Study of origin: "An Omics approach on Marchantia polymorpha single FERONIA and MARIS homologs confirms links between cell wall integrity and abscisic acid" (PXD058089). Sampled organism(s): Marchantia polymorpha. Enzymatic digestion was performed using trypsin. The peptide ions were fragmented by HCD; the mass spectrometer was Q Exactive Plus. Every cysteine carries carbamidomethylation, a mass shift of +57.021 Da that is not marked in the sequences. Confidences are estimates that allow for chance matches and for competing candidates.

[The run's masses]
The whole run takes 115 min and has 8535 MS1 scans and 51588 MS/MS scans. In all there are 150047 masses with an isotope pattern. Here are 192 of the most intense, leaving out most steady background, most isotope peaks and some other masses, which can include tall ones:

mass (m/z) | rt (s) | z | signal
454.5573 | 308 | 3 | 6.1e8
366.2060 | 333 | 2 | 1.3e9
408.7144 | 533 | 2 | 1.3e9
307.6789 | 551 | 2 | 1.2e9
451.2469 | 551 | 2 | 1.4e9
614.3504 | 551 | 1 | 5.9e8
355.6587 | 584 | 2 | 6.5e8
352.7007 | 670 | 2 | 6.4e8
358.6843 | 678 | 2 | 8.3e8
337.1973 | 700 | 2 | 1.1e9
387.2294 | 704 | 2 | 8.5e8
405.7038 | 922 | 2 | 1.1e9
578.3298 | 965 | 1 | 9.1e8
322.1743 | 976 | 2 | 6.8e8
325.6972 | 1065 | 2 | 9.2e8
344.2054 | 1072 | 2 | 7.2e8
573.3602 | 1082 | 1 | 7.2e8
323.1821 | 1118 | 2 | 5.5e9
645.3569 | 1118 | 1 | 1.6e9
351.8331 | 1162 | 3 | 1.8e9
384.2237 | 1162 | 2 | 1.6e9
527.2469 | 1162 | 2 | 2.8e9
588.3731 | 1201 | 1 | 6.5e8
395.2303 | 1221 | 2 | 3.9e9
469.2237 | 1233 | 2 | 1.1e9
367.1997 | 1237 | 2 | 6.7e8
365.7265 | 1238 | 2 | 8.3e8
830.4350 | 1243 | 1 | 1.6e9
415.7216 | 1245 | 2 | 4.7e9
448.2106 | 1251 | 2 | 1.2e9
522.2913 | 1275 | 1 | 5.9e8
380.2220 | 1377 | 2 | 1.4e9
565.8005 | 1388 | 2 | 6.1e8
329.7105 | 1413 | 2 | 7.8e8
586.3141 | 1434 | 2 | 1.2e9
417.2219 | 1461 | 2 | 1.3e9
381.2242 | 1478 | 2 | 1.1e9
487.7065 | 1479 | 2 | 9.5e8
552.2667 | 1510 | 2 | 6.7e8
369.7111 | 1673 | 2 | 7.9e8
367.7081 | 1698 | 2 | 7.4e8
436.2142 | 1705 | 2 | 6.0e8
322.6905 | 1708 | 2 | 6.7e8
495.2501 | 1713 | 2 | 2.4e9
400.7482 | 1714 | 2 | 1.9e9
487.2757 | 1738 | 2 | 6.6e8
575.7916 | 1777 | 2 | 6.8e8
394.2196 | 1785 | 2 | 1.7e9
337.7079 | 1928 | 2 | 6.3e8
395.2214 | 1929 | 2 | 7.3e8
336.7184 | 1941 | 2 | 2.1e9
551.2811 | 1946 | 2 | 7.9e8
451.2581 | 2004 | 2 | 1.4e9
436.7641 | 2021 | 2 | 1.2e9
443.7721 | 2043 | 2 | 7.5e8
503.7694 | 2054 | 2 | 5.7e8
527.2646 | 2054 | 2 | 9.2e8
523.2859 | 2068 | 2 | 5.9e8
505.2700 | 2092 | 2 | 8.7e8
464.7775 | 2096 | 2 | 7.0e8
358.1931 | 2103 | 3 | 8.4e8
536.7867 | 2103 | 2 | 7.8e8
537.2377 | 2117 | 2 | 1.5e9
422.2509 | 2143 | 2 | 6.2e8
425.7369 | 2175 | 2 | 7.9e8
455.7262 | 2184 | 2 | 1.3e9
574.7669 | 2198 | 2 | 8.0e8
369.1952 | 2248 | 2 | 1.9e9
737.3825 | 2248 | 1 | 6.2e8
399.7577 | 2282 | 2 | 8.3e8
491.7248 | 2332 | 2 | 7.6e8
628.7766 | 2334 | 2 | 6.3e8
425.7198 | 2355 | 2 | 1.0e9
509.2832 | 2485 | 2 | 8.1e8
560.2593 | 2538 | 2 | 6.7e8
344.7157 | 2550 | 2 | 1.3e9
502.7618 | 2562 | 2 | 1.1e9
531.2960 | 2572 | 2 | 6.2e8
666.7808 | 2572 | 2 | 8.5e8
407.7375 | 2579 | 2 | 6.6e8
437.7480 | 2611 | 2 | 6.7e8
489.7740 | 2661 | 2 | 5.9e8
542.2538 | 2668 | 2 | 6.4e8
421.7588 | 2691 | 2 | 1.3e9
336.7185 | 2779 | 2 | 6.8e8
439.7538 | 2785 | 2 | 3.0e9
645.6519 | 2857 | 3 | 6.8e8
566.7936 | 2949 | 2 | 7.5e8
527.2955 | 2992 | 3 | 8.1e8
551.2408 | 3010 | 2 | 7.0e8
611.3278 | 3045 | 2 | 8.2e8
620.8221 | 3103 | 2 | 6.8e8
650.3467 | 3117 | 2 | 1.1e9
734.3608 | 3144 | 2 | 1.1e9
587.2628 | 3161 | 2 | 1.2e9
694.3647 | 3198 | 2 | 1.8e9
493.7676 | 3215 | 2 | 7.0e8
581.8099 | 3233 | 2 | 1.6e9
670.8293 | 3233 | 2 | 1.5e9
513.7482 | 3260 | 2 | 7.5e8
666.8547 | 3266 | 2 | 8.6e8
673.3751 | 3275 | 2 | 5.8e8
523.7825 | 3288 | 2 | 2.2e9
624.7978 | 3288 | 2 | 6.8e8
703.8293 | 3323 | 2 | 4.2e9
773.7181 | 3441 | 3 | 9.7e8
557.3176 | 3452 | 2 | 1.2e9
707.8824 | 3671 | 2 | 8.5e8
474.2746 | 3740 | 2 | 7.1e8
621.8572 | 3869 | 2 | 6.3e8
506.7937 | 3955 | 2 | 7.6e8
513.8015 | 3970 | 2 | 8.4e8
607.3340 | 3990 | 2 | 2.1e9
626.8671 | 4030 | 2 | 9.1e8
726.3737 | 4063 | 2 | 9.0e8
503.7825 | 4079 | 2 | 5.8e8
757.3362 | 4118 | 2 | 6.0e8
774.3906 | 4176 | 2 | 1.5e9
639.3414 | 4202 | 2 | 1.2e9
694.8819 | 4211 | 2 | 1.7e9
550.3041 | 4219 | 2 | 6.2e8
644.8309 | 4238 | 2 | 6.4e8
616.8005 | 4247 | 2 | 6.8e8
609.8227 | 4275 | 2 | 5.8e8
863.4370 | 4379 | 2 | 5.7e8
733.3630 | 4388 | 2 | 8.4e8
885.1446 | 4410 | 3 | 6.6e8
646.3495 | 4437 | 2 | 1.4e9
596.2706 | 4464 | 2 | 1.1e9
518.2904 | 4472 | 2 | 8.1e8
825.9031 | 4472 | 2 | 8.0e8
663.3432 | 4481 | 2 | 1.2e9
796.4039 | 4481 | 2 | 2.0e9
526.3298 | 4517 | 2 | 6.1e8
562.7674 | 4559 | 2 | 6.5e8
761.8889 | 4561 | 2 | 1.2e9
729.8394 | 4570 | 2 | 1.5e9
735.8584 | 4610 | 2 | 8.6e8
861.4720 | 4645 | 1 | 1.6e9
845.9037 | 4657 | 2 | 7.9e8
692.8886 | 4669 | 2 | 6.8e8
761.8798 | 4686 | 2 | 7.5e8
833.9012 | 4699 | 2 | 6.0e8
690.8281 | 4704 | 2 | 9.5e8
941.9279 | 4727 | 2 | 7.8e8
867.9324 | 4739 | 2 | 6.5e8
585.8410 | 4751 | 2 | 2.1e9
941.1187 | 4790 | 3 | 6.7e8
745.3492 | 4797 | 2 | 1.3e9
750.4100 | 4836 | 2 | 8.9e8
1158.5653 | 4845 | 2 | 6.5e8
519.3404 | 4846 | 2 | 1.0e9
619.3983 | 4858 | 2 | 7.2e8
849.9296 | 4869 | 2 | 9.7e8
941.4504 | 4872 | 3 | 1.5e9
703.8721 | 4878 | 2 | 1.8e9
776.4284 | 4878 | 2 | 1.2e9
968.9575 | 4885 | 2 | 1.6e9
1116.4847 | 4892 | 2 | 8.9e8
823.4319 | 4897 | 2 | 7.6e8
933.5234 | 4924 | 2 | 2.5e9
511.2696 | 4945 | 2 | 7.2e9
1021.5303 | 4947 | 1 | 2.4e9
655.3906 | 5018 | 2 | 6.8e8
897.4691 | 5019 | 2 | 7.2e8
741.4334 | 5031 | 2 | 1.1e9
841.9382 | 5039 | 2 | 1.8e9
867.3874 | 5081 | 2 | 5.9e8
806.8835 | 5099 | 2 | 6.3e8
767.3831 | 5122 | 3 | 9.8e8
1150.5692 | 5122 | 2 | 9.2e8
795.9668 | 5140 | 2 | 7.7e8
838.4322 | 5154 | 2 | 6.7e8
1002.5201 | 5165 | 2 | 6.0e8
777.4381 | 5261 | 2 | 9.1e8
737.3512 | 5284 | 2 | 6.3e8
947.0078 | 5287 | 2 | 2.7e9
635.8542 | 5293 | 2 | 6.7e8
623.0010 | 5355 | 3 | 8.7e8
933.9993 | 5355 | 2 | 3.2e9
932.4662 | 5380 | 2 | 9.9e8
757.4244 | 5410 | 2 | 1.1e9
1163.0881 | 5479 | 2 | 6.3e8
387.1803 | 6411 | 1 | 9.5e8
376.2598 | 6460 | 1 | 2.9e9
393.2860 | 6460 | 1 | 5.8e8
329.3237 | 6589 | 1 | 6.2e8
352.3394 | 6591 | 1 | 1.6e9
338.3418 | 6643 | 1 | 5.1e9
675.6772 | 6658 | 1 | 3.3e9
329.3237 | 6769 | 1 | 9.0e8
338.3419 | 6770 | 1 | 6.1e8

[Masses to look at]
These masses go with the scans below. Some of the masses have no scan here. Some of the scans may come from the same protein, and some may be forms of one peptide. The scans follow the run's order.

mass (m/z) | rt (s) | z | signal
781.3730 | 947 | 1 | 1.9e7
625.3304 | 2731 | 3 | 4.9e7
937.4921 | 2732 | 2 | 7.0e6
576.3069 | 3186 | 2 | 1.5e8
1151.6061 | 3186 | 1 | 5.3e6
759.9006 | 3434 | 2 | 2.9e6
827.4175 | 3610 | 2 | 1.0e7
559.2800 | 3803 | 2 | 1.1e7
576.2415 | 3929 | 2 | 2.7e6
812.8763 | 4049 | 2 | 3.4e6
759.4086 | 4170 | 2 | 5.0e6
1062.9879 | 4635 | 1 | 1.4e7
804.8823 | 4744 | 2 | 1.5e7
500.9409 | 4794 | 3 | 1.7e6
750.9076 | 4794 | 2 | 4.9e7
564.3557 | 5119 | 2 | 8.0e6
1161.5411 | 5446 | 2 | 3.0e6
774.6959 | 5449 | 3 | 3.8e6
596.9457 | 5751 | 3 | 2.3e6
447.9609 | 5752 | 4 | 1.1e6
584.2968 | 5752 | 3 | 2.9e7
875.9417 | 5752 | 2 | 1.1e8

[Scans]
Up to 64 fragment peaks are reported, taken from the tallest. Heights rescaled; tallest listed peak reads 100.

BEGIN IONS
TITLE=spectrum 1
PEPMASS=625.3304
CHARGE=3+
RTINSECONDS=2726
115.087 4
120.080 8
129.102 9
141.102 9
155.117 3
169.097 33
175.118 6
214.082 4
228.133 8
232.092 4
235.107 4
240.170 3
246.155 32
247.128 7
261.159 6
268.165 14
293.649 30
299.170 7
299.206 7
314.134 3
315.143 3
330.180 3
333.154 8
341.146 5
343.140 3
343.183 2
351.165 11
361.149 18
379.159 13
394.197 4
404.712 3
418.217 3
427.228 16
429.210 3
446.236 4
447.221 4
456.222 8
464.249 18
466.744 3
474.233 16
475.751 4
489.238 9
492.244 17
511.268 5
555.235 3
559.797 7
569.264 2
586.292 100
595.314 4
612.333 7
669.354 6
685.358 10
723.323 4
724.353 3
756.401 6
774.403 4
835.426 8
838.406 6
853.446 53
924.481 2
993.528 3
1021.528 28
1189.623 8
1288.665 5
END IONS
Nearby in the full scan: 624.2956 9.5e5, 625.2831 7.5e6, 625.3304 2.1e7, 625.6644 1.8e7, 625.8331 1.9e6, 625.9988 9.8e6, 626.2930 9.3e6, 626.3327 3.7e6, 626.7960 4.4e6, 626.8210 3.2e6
What it could be:
1. KVAPTDGPSPAPAVPGADAR 99%
Source protein: Ribonuclease (AXG93_1027s1120, A0A176W327)
Ions assigned: 175.118 = y1 +R | 246.155 = y2 +A | 489.238 = y5 +GAD | 586.292 = y6 +P | 293.649 = y6²⁺ | 685.358 = y7 +V | 343.183 = y7²⁺ | 756.401 = y8 +A | 924.481 = y10 +AP | 299.206 = b3 +KVA | 612.333 = b6 +PTD | 669.354 = b7 +G | 853.446 = b9 +PS | 427.228 = b9²⁺ | 475.751 = b10²⁺ +P | 1021.528 = b11 +A | 511.268 = b11²⁺ | 559.797 = b12²⁺ +P | 1189.623 = b13 +A | 595.314 = b13²⁺ | 1288.665 = b14 +V | 569.264 = y6-NH3 | 141.102 = b3-H2O²⁺ | 835.426 = b9-H2O | 418.217 = b9-H2O²⁺ | 466.744 = b10-H2O²⁺ | 993.528 = a11 | 169.097 = int(AP) | 268.165 = int(VAP) | 314.134 = int(PTD) | 341.146 = int(PGAD) | 555.235 = int(PTDGPS)

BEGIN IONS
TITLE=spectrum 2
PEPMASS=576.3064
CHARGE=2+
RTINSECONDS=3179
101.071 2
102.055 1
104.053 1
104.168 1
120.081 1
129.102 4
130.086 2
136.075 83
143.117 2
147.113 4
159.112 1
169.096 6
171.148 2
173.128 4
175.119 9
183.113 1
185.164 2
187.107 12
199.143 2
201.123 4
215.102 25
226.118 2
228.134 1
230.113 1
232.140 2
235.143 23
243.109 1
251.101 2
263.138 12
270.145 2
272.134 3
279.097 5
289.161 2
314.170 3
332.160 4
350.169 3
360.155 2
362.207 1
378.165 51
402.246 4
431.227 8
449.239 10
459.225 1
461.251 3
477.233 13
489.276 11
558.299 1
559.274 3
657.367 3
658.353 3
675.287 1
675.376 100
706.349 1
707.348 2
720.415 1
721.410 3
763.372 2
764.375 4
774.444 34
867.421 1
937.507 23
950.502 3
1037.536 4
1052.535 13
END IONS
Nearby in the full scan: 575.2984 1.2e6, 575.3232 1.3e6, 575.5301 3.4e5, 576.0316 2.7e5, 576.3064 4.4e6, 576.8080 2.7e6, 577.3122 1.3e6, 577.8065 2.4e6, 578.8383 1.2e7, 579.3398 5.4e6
What it could be:
1. VDYVVSSINR 99%
Source protein: Ribonuclease (AXG93_1027s1120, A0A176W327)
Ions assigned: 175.119 = y1 +R | 289.161 = y2 +N | 402.246 = y3 +I | 489.276 = y4 +S | 675.376 = y6 +VS | 774.444 = y7 +V | 937.507 = y8 +Y | 1052.535 = y9 +D | 215.102 = b2 +VD | 378.165 = b3 +Y | 477.233 = b4 +V | 272.134 = y2-NH3 | 657.367 = y6-H2O | 658.353 = y6-NH3 | 360.155 = b3-H2O | 459.225 = b4-H2O | 187.107 = a2 | 350.169 = a3 | 449.239 = a4 | 171.148 = int(VV-CO) | 173.128 = int(SI-CO) | 183.113 = int(SI-H2O) | 199.143 = int(VV) | 201.123 = int(SI) | 228.134 = int(IN) | 235.143 = int(YV-CO) | 251.101 = int(DY-CO) | 263.138 = int(YV) | 279.097 = int(DY) | 362.207 = int(YVV) | 136.075 = imm Y

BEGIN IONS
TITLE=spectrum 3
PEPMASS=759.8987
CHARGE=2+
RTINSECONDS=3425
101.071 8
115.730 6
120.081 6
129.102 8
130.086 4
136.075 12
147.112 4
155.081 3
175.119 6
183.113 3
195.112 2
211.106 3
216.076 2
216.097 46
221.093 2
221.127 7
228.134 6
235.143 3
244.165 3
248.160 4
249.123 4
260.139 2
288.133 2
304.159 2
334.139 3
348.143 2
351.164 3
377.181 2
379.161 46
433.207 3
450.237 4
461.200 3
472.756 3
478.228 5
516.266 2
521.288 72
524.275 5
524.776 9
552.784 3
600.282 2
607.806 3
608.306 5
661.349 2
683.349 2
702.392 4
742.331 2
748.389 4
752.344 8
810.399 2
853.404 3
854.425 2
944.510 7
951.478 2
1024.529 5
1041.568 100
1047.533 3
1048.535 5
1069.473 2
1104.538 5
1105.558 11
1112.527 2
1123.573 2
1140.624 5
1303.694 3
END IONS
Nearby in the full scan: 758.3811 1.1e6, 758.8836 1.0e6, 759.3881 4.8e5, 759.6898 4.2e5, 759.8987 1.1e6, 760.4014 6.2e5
What it could be:
1. TNYVPPVSNSTAIR 90%
Source protein: Ribonuclease (AXG93_1027s1120, A0A176W327)
Ions assigned: 175.119 = y1 +R | 748.389 = y7 | 944.510 = y9 +PV | 472.756 = y9²⁺ | 1041.568 = y10 +P | 521.288 = y10²⁺ | 1140.624 = y11 +V | 1303.694 = y12 +Y | 216.097 = b2 +TN | 379.161 = b3 +Y | 478.228 = b4 +V | 1024.529 = y10-NH3 | 461.200 = b4-NH3 | 351.164 = a3 | 450.237 = a4 | 195.112 = int(PP) | 377.181 = int(NYV) | 136.075 = imm Y

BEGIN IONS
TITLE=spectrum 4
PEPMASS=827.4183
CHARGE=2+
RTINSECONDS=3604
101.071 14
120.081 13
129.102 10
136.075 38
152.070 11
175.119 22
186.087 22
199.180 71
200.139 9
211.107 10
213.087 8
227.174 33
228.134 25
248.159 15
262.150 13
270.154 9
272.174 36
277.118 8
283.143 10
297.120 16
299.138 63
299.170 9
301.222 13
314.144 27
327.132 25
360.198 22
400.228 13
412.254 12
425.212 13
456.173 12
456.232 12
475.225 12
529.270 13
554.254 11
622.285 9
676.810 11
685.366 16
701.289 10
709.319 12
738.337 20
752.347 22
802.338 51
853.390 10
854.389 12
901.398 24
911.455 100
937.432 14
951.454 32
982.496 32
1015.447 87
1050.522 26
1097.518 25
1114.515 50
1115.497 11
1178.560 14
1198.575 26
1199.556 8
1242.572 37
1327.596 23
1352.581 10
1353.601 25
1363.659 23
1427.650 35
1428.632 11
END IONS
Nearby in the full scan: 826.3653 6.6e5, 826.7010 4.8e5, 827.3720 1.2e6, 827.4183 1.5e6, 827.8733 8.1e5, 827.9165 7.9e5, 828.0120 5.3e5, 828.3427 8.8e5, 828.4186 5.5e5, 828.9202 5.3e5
What it could be:
1. LIGQQVNVTM(ox)EYSR 99%
Source protein: Ribonuclease (AXG93_1027s1120, A0A176W327)
Ions assigned: 175.119 = y1 +R | 262.150 = y2 +S | 425.212 = y3 +Y | 554.254 = y4 +E | 701.289 = y5 +M(ox) | 802.338 = y6 +T | 901.398 = y7 +V | 1015.447 = y8 +N | 1114.515 = y9 +V | 1242.572 = y10 +Q | 1427.650 = y12 +GQ | 227.174 = b2 +LI | 412.254 = b4 +GQ | 738.337 = y6-CH4SO | 951.454 = y8-CH4SO | 1050.522 = y9-CH4SO | 1353.601 = y11-NH3 | 676.810 = y11-H2O²⁺ | 1363.659 = y12-CH4SO | 199.180 = a2 | 299.170 = int(IGQ) | 314.144 = int(GQQ) | 101.071 = imm Q | 136.075 = imm Y

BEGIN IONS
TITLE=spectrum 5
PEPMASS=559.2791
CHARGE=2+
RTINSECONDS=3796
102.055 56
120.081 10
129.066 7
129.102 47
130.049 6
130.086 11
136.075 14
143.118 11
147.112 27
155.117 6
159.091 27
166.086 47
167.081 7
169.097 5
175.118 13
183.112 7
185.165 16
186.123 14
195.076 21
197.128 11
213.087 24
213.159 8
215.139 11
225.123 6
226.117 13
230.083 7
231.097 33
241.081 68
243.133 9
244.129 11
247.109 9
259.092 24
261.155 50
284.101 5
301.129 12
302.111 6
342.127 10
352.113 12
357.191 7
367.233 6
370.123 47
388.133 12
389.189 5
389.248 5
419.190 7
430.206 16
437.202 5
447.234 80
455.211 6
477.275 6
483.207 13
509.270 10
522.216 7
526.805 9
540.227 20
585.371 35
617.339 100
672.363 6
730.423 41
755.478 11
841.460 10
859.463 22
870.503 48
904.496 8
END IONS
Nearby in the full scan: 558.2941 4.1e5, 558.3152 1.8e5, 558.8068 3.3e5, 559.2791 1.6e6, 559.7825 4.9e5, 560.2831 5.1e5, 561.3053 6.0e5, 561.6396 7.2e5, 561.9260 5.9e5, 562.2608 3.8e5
What it could be:
1. EEELGIWNK 99%
Source protein: Ribonuclease (AXG93_1027s1120, A0A176W327)
Ions assigned: 147.112 = y1 +K | 261.155 = y2 +N | 447.234 = y3 +W | 617.339 = y5 +GI | 730.423 = y6 +L | 859.463 = y7 +E | 259.092 = b2 +EE | 388.133 = b3 +E | 129.102 = y1-H2O | 130.086 = y1-NH3 | 244.129 = y2-NH3 | 430.206 = y3-NH3 | 841.460 = y7-H2O | 241.081 = b2-H2O | 370.123 = b3-H2O | 483.207 = b4-H2O | 540.227 = b5-H2O | 102.055 = a1 | 231.097 = a2 | 215.139 = int(EL-CO) | 225.123 = int(EL-H2O) | 243.133 = int(EL) | 301.129 = int(WN) | 357.191 = int(GIW) | 159.091 = imm W

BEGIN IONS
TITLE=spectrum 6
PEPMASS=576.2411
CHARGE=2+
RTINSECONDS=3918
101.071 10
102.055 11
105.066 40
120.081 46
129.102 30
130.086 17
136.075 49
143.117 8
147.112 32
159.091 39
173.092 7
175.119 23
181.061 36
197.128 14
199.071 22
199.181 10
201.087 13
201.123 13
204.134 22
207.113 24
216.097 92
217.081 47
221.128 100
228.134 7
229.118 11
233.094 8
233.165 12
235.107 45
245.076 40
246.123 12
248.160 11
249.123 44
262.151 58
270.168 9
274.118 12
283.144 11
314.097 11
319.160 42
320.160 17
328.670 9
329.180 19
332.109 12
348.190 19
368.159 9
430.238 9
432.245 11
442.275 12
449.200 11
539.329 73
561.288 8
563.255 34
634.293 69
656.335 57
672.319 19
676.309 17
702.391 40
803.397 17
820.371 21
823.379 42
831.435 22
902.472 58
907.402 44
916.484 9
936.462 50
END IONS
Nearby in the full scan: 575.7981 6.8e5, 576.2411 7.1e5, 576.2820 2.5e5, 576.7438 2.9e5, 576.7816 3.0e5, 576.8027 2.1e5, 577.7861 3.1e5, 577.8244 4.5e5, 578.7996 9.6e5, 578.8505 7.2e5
What it could be:
1. DESWAWDSR 99%
Source protein: Ribonuclease (AXG93_1027s1120, A0A176W327)
Ions assigned: 175.119 = y1 +R | 262.151 = y2 +S | 563.255 = y4 +WD | 634.293 = y5 +A | 820.371 = y6 +W | 907.402 = y7 +S | 245.076 = b2 +DE | 332.109 = b3 +S | 314.097 = b3-H2O | 217.081 = a2 | 102.055 = imm E | 159.091 = imm W
Likely co-fragmented peptide: AYLFPESPAR (2+), giving 235.107 = b2 | 348.190 = b3 | 430.238 = y4 | 656.335 = y6 | 916.484 = y8

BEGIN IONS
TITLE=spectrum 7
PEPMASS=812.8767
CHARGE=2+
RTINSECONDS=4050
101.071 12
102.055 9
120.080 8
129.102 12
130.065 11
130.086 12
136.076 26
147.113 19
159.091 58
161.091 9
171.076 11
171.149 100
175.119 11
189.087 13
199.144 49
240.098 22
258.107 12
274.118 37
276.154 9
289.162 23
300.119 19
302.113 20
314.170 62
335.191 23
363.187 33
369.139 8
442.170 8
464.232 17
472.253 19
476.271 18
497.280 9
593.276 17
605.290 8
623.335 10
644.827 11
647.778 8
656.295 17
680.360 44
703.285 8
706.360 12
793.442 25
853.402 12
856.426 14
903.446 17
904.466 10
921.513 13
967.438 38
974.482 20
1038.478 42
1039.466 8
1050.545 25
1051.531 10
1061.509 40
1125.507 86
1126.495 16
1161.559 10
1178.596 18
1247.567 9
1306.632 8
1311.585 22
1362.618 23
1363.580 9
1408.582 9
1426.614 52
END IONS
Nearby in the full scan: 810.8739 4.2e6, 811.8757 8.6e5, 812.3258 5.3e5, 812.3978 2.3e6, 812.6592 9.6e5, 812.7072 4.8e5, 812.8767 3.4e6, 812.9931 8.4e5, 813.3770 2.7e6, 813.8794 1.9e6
What it could be:
1. VVDWSANM(ox)LEESTK 99%
Source protein: Ribonuclease (AXG93_1027s1120, A0A176W327)
Ions assigned: 147.113 = y1 +K | 335.191 = y3 +ST | 464.232 = y4 +E | 593.276 = y5 +E | 706.360 = y6 +L | 853.402 = y7 +M(ox) | 967.438 = y8 +N | 1038.478 = y9 +A | 1125.507 = y10 +S | 1311.585 = y11 +W | 656.295 = y11²⁺ | 1426.614 = y12 +D | 199.144 = b2 +VV | 314.170 = b3 +D | 129.102 = y1-H2O | 130.086 = y1-NH3 | 903.446 = y8-CH4SO | 974.482 = y9-CH4SO | 1061.509 = y10-CH4SO | 647.778 = y11-NH3²⁺ | 1362.618 = y12-CH4SO | 171.149 = a2 | 161.091 = int(ST-CO) | 171.076 = int(ST-H2O) | 189.087 = int(ST) | 274.118 = int(WS) | 302.113 = int(DW) | 102.055 = imm E | 159.091 = imm W

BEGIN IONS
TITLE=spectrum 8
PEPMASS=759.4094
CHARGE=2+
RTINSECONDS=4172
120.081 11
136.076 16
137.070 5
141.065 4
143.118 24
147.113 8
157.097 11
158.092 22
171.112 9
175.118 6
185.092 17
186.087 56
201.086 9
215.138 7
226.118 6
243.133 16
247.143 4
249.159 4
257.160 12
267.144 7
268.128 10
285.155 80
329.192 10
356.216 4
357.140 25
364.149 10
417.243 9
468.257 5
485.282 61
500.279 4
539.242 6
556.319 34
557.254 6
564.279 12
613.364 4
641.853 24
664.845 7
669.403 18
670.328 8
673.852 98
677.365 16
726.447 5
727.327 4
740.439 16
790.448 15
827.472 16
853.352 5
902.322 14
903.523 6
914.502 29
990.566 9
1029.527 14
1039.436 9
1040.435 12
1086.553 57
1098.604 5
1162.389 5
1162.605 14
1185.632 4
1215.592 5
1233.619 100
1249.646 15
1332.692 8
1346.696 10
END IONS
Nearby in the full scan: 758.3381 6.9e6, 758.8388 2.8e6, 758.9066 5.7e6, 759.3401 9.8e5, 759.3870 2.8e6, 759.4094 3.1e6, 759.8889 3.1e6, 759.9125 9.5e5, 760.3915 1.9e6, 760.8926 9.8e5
What it could be:
1. AVPSGDSLLIM(ox)GNVK selected as M+1 99%
Source protein: Ribonuclease (AXG93_1027s1120, A0A176W327)
Ions assigned: 147.113 = y1 +K | 417.243 = y4 +GNV | 564.279 = y5 +M(ox) | 677.365 = y6 +I | 790.448 = y7 +L | 903.523 = y8 +L | 990.566 = y9 +S | 1162.605 = y11 +GD | 1249.646 = y12 +S | 1346.696 = y13 +P | 673.852 = y13²⁺ | 171.112 = b2 +AV | 500.279 = y5-CH4SO | 613.364 = y6-CH4SO | 726.447 = y7-CH4SO | 641.853 = y13-CH4SO²⁺ | 664.845 = y13-H2O²⁺ | 143.118 = a2 | 357.140 = int(PSGD) | 557.254 = int(PSGDSL)

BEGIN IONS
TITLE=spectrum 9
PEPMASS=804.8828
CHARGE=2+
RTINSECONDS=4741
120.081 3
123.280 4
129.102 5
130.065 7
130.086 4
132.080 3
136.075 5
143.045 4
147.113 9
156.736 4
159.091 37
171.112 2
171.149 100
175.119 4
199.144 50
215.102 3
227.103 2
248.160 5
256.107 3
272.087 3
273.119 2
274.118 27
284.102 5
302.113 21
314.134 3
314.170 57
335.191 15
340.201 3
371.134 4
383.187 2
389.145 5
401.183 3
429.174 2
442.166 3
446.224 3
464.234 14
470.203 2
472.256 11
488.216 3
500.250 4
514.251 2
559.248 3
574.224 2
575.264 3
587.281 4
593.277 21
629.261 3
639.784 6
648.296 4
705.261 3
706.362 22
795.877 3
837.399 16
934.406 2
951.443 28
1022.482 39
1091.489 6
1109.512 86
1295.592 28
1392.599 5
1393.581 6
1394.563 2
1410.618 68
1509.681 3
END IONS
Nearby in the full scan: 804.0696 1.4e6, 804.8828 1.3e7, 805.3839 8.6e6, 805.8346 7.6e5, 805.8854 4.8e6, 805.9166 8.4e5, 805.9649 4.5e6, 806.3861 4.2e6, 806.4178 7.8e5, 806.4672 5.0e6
Compared with scan 7, the neutral mass is about 15.99 Da lighter. Recurring here: that scan's b2, b3, y1, y3, y4, y5 and y6. Moved by the same mass: scan 7's y7 to 837.399, y8 to 951.443, y9 to 1022.482, y10 to 1109.512, y11 to 1295.592.
What it could be:
1. VVDWSANMLEESTK 99%
Source protein: Ribonuclease (AXG93_1027s1120, A0A176W327)
Ions assigned: 147.113 = y1 +K | 248.160 = y2 +T | 335.191 = y3 +S | 464.234 = y4 +E | 593.277 = y5 +E | 706.362 = y6 +L | 837.399 = y7 +M | 951.443 = y8 +N | 1022.482 = y9 +A | 1109.512 = y10 +S | 1295.592 = y11 +W | 648.296 = y11²⁺ | 1410.618 = y12 +D | 1509.681 = y13 +V | 199.144 = b2 +VV | 314.170 = b3 +D | 500.250 = b4 +W | 587.281 = b5 +S | 129.102 = y1-H2O | 130.086 = y1-NH3 | 446.224 = y4-H2O | 575.264 = y5-H2O | 639.784 = y11-NH3²⁺ | 1392.599 = y12-H2O | 1393.581 = y12-NH3 | 171.149 = a2 | 472.256 = a4 | 795.877 = precursor-H2O²⁺ | 215.102 = int(VD) | 256.107 = int(WS-H2O) | 273.119 = int(SAN) | 274.118 = int(WS) | 302.113 = int(DW) | 371.134 = int(DWS-H2O) | 389.145 = int(DWS) | 401.183 = int(VDW) | 488.216 = int(VDWS) | 159.091 = imm W

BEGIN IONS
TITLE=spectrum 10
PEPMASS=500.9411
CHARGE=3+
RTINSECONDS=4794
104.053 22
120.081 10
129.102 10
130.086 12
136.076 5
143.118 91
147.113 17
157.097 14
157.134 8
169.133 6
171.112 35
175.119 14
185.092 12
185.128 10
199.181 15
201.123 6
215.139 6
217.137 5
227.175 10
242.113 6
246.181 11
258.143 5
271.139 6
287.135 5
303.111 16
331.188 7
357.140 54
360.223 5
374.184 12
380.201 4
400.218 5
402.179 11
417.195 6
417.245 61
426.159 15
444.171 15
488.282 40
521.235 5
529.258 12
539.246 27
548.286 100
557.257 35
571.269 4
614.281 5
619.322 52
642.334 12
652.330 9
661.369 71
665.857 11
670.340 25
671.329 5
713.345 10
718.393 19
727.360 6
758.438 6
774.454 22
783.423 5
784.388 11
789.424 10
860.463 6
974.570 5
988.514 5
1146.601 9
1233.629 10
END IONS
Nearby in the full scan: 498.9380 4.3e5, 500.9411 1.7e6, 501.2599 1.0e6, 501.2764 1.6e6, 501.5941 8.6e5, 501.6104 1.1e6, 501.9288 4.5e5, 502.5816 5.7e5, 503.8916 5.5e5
What it could be:
1. AVPSGDSLLIMGNVK 99%
Source protein: Ribonuclease (AXG93_1027s1120, A0A176W327)
Ions assigned: 147.113 = y1 +K | 246.181 = y2 +V | 360.223 = y3 +N | 417.245 = y4 +G | 548.286 = y5 +M | 661.369 = y6 +I | 331.188 = y6²⁺ | 774.454 = y7 +L | 974.570 = y9 +SL | 665.857 = y13²⁺ | 171.112 = b2 +AV | 614.281 = b7 | 727.360 = b8 +L | 129.102 = y1-H2O | 130.086 = y1-NH3 | 400.218 = y4-NH3 | 143.118 = a2 | 157.097 = int(PS-CO) | 185.092 = int(PS) | 199.181 = int(LL-CO) | 201.123 = int(SL) | 227.175 = int(LL) | 242.113 = int(PSG) | 271.139 = int(GNV) | 303.111 = int(MGN) | 357.140 = int(PSGD) | 402.179 = int(MGNV) | 444.171 = int(PSGDS) | 557.257 = int(PSGDSL) | 104.053 = imm M
Likely co-fragmented peptide: IAEEAGAAAVMALER (3+), giving 175.119 = y1 | 185.128 = b2 | 488.282 = y4 | 571.269 = b6 | 619.322 = y5 | 713.345 = b8 | 718.393 = y6 | 789.424 = y7 | 860.463 = y8

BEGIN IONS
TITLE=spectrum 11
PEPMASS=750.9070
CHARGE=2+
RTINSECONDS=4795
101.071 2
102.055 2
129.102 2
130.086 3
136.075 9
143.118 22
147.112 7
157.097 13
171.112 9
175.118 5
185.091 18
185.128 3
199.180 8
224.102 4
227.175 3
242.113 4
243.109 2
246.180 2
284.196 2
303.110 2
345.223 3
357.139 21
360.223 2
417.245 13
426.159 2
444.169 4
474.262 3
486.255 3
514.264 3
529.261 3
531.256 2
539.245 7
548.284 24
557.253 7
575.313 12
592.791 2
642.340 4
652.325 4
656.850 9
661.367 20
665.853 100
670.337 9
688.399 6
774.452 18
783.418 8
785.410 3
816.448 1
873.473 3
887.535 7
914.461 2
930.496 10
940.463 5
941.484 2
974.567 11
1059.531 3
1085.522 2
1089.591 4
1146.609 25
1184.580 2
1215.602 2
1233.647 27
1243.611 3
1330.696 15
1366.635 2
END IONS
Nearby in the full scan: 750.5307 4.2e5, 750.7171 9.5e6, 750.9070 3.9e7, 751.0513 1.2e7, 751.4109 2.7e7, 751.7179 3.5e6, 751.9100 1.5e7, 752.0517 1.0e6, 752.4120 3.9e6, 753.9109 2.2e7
Same neutral mass as scan 10, at another charge and at about the same time. Shared peaks include scan 10's y2, y3, y4, y5, y6, y7, y9 and y13²⁺.
What it could be:
1. AVPSGDSLLIMGNVK 99%
Source protein: Ribonuclease (AXG93_1027s1120, A0A176W327)
Ions assigned: 147.112 = y1 +K | 246.180 = y2 +V | 360.223 = y3 +N | 417.245 = y4 +G | 548.284 = y5 +M | 661.367 = y6 +I | 774.452 = y7 +L | 887.535 = y8 +L | 974.567 = y9 +S | 1089.591 = y10 +D | 1146.609 = y11 +G | 1233.647 = y12 +S | 1330.696 = y13 +P | 665.853 = y13²⁺ | 171.112 = b2 +AV | 129.102 = y1-H2O | 130.086 = y1-NH3 | 531.256 = y5-NH3 | 656.850 = y13-H2O²⁺ | 143.118 = a2 | 157.097 = int(PS-CO) | 185.091 = int(PS) | 199.180 = int(LL-CO) | 224.102 = int(PSG-H2O) | 227.175 = int(LL) | 242.113 = int(PSG) | 303.110 = int(MGN) | 357.139 = int(PSGD) | 444.169 = int(PSGDS) | 557.253 = int(PSGDSL)

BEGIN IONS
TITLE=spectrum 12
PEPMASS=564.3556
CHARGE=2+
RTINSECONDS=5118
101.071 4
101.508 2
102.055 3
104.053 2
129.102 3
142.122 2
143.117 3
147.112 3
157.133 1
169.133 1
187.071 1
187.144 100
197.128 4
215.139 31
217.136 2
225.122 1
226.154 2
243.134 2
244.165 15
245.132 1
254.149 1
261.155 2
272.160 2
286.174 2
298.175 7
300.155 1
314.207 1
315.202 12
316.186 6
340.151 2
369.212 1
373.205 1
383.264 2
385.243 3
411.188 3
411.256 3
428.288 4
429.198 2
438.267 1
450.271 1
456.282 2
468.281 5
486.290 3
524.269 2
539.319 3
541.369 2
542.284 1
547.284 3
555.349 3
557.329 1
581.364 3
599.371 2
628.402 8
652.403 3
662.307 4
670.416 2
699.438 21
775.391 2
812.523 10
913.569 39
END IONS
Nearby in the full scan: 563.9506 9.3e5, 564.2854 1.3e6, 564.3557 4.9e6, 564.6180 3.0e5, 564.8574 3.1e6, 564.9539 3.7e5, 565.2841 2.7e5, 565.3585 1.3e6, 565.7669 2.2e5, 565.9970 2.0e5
What it could be:
1. TITLASLIAPK 99%
Source protein: Ribonuclease (AXG93_1027s1120, A0A176W327)
Ions assigned: 147.112 = y1 +K | 244.165 = y2 +P | 315.202 = y3 +A | 428.288 = y4 +I | 541.369 = y5 +L | 628.402 = y6 +S | 699.438 = y7 +A | 812.523 = y8 +L | 913.569 = y9 +T | 215.139 = b2 +TI | 316.186 = b3 +T | 129.102 = y1-H2O | 226.154 = y2-H2O | 197.128 = b2-H2O | 298.175 = b3-H2O | 411.256 = b4-H2O | 187.144 = a2 | 555.349 = precursor-H2O²⁺ | 254.149 = int(LAS-H2O) | 272.160 = int(LAS) | 286.174 = int(TLA) | 314.207 = int(SLI) | 373.205 = int(TLAS) | 385.243 = int(LASL)
Likely co-fragmented peptide: EIDAIMLELDGTQNK (3+), giving 243.134 = b2 | 261.155 = y2 | 429.198 = b4 | 542.284 = b5 | 547.284 = y5 | 662.307 = y6 | 775.391 = y7

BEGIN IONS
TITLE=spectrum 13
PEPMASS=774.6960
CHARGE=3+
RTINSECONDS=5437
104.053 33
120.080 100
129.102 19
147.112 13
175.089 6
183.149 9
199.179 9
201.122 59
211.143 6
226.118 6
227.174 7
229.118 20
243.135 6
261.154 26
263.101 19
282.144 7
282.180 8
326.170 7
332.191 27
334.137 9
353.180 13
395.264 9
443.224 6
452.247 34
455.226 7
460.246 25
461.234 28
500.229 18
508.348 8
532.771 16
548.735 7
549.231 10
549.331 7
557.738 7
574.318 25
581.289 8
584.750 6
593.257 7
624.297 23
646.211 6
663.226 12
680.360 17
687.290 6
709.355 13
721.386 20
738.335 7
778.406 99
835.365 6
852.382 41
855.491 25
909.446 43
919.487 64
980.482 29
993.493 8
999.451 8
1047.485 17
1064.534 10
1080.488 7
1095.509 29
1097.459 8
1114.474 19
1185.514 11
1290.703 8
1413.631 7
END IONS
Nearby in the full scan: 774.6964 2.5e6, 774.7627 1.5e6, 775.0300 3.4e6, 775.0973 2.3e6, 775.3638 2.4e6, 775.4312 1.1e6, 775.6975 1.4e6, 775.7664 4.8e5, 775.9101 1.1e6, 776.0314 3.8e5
What it could be:
1. DLPPSAVGDGGNFDAMGFLEANK 99%
Source protein: Ribonuclease (AXG93_1027s1120, A0A176W327)
Ions assigned: 147.112 = y1 +K | 261.154 = y2 +N | 332.191 = y3 +A | 461.234 = y4 +E | 574.318 = y5 +L | 721.386 = y6 +F | 778.406 = y7 +G | 455.226 = y8²⁺ +M | 980.482 = y9 +A | 1095.509 = y10 +D | 1047.485 = y21²⁺ | 229.118 = b2 +DL | 326.170 = b3 +P | 581.289 = b6 +PSA | 680.360 = b7 +V | 1080.488 = b12 | 1413.631 = b15 +FDA | 129.102 = y1-H2O | 443.224 = y4-H2O | 201.122 = a2 | 183.149 = int(LP-CO) | 211.143 = int(LP) | 243.135 = int(LE) | 263.101 = int(FD) | 282.144 = int(PPS) | 334.137 = int(FDA) | 353.180 = int(PPSA) | 452.247 = int(PPSAV) | 104.053 = imm M | 120.080 = imm F
Likely co-fragmented peptide: LLPALGPLGSDGQALPLSQSM(ox)LK (3+), giving 227.174 = b2 | 395.264 = b4 | 508.348 = b5 | 709.355 = y6 | 919.487 = y8 | 1290.703 = b14

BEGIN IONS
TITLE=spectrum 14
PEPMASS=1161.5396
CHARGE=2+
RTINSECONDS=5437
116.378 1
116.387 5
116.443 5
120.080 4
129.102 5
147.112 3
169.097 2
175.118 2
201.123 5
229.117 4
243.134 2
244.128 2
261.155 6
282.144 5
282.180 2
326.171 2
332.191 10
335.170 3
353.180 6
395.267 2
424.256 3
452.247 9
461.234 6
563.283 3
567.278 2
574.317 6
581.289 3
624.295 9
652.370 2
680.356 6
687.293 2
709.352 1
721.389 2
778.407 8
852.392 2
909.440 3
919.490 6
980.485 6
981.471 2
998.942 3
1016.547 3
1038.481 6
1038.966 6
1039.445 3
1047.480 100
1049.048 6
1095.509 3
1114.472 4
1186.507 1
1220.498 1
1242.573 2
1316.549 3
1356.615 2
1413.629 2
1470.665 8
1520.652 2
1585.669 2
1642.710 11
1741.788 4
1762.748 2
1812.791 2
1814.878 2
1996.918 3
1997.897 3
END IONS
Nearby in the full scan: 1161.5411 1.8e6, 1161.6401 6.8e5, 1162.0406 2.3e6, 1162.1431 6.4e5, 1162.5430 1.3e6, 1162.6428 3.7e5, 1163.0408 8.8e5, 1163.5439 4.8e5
Same neutral mass as scan 13, in a different charge state and at about the same time. Shared peaks include that scan's y3, y4, y5, y6, y7, y9, y10 and y21²⁺.
What it could be:
1. DLPPSAVGDGGNFDAMGFLEANK 99%
Source protein: Ribonuclease (AXG93_1027s1120, A0A176W327)
Ions assigned: 147.112 = y1 +K | 261.155 = y2 +N | 332.191 = y3 +A | 461.234 = y4 +E | 574.317 = y5 +L | 721.389 = y6 +F | 778.407 = y7 +G | 980.485 = y9 +AM | 1095.509 = y10 +D | 1242.573 = y11 +F | 1356.615 = y12 +N | 1470.665 = y14 +GG | 1585.669 = y15 +D | 1642.710 = y16 +G | 1741.788 = y17 +V | 1812.791 = y18 +A | 1996.918 = y20 +PS | 998.942 = y20²⁺ | 1047.480 = y21²⁺ +P | 229.117 = b2 +DL | 326.171 = b3 +P | 581.289 = b6 +PSA | 680.356 = b7 +V | 909.440 = b10 +GDG | 1413.629 = b15 | 129.102 = y1-H2O | 244.128 = y2-NH3 | 1038.481 = y21-H2O²⁺ | 1038.966 = y21-NH3²⁺ | 563.283 = b6-H2O | 201.123 = a2 | 243.134 = int(LE) | 282.144 = int(PPS) | 353.180 = int(PPSA) | 452.247 = int(PPSAV) | 120.080 = imm F

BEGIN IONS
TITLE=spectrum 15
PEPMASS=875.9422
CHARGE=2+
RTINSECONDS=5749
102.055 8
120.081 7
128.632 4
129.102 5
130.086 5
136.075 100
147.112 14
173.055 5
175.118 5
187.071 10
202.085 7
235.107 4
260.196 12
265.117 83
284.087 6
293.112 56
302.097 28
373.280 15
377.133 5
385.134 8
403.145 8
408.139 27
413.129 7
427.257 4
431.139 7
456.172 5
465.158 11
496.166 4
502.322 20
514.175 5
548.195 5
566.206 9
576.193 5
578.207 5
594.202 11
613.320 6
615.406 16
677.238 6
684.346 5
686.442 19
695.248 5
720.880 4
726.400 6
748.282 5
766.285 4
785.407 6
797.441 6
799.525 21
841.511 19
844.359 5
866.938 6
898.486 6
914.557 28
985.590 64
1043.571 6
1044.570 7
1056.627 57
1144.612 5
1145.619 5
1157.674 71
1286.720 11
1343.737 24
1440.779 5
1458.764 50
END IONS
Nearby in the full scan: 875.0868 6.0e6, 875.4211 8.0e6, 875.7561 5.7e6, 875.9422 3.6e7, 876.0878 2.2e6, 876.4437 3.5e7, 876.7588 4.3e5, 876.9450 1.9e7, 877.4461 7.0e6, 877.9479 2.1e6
What it could be:
1. YEDGETAADLALELLK 99%
Source protein: Ribonuclease (AXG93_1027s1120, A0A176W327)
Ions assigned: 147.112 = y1 +K | 260.196 = y2 +L | 373.280 = y3 +L | 502.322 = y4 +E | 615.406 = y5 +L | 686.442 = y6 +A | 799.525 = y7 +L | 914.557 = y8 +D | 985.590 = y9 +A | 1056.627 = y10 +A | 1157.674 = y11 +T | 1286.720 = y12 +E | 1343.737 = y13 +G | 1458.764 = y14 +D | 293.112 = b2 +YE | 408.139 = b3 +D | 465.158 = b4 +G | 594.202 = b5 +E | 695.248 = b6 +T | 766.285 = b7 +A | 129.102 = y1-H2O | 130.086 = y1-NH3 | 720.880 = y14-H2O²⁺ | 785.407 = y15-H2O²⁺ | 576.193 = b5-H2O | 677.238 = b6-H2O | 748.282 = b7-H2O | 265.117 = a2 | 566.206 = a5 | 866.938 = precursor-H2O²⁺ | 173.055 = int(DG) | 403.145 = int(DGET) | 427.257 = int(LALE) | 431.139 = int(EDGE) | 102.055 = imm E | 136.075 = imm Y
Likely co-fragmented peptide: ADDFEPVFGEGSDLTSDPTEILLR (3+), giving 175.118 = y1 | 187.071 = b2 | 302.097 = b3 | 578.207 = b5 | 841.511 = y7 | 1043.571 = y9 | 1144.612 = y10

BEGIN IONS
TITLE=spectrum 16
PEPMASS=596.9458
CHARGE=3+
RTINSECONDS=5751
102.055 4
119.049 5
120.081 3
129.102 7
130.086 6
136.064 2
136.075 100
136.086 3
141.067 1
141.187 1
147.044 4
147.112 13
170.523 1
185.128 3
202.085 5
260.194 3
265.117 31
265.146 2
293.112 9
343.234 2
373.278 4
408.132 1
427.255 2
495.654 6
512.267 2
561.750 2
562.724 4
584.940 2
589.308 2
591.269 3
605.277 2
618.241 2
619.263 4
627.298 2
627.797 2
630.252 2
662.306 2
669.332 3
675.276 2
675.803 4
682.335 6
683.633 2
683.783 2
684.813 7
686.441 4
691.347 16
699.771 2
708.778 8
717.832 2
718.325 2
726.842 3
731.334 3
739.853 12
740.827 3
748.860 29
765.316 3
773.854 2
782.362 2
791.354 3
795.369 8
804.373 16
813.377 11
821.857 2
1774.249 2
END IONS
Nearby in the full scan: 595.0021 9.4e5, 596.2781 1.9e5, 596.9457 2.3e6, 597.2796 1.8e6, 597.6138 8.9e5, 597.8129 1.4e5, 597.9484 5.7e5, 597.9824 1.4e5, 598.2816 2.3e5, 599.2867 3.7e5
Compared with scan 15, the neutral mass is about 37.95 Da heavier. The peaks in common include that scan's b2, y1, y2, y3 and y6.
What it could be:
1. YEDGETAADLALELLK with a calcium ion in place of two protons (+37.947 Da); the site is not settled 90%
Source protein: Ribonuclease (AXG93_1027s1120, A0A176W327)
Ions assigned: 147.112 = y1 +K | 260.194 = y2 +L | 373.278 = y3 +L | 686.441 = y6 +ALE | 512.267 = y9²⁺ +AD(ca)L | 691.347 = y13²⁺ | 748.860 = y14²⁺ +D | 813.377 = y15²⁺ +E | 293.112 = b2 +YE | 129.102 = y1-H2O | 130.086 = y1-NH3 | 589.308 = y11-H2O²⁺ | 682.335 = y13-H2O²⁺ | 739.853 = y14-H2O²⁺ | 804.373 = y15-H2O²⁺ | 265.117 = a2 | 591.269 = precursor-NH3³⁺ | 185.128 = int(LA) | 427.255 = int(LALE) | 102.055 = imm E | 136.075 = imm Y

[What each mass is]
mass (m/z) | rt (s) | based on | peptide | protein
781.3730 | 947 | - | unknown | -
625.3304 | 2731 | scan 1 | KVAPTDGPSPAPAVPGADAR | Ribonuclease (A0A176W327)
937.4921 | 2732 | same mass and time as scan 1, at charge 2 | KVAPTDGPSPAPAVPGADAR | Ribonuclease (A0A176W327)
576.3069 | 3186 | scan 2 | VDYVVSSINR | Ribonuclease (A0A176W327)
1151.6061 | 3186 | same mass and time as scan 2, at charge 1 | VDYVVSSINR | Ribonuclease (A0A176W327)
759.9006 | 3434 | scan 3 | TNYVPPVSNSTAIR | Ribonuclease (A0A176W327)
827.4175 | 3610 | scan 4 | LIGQQVNVTM(ox)EYSR | Ribonuclease (A0A176W327)
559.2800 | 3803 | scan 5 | EEELGIWNK | Ribonuclease (A0A176W327)
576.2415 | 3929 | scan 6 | DESWAWDSR | Ribonuclease (A0A176W327)
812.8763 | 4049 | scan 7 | VVDWSANM(ox)LEESTK | Ribonuclease (A0A176W327)
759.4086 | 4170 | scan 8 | AVPSGDSLLIM(ox)GNVK selected as M+1 | Ribonuclease (A0A176W327)
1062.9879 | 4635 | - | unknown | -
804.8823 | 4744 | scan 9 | VVDWSANMLEESTK | Ribonuclease (A0A176W327)
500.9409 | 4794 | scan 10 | AVPSGDSLLIMGNVK | Ribonuclease (A0A176W327)
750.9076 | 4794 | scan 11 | AVPSGDSLLIMGNVK | Ribonuclease (A0A176W327)
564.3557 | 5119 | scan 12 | TITLASLIAPK | Ribonuclease (A0A176W327)
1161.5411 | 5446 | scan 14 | DLPPSAVGDGGNFDAMGFLEANK | Ribonuclease (A0A176W327)
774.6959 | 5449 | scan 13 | DLPPSAVGDGGNFDAMGFLEANK | Ribonuclease (A0A176W327)
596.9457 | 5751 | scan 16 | YEDGETAADLALELLK with a calcium ion in place of two protons (+37.947 Da) (unlocalised) | Ribonuclease (A0A176W327)
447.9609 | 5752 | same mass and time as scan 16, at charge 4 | YEDGETAADLALELLK with a calcium ion in place of two protons (+37.947 Da) (unlocalised) | Ribonuclease (A0A176W327)
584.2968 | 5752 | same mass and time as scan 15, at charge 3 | YEDGETAADLALELLK | Ribonuclease (A0A176W327)
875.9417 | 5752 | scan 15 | YEDGETAADLALELLK | Ribonuclease (A0A176W327)

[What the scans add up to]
- Scans 1, 2, 3, 4, 5, 6, 7, 8, 9, 10, 11, 12, 13, 14, 15 and 16: 11 peptides of Ribonuclease (AXG93_1027s1120, A0A176W327). These scans cover residues 12-26, 34-44, 52-60, 76-85, 136-144, 155-177, 314-329, 335-348, 367-380 and 449-482 of its 994 residues.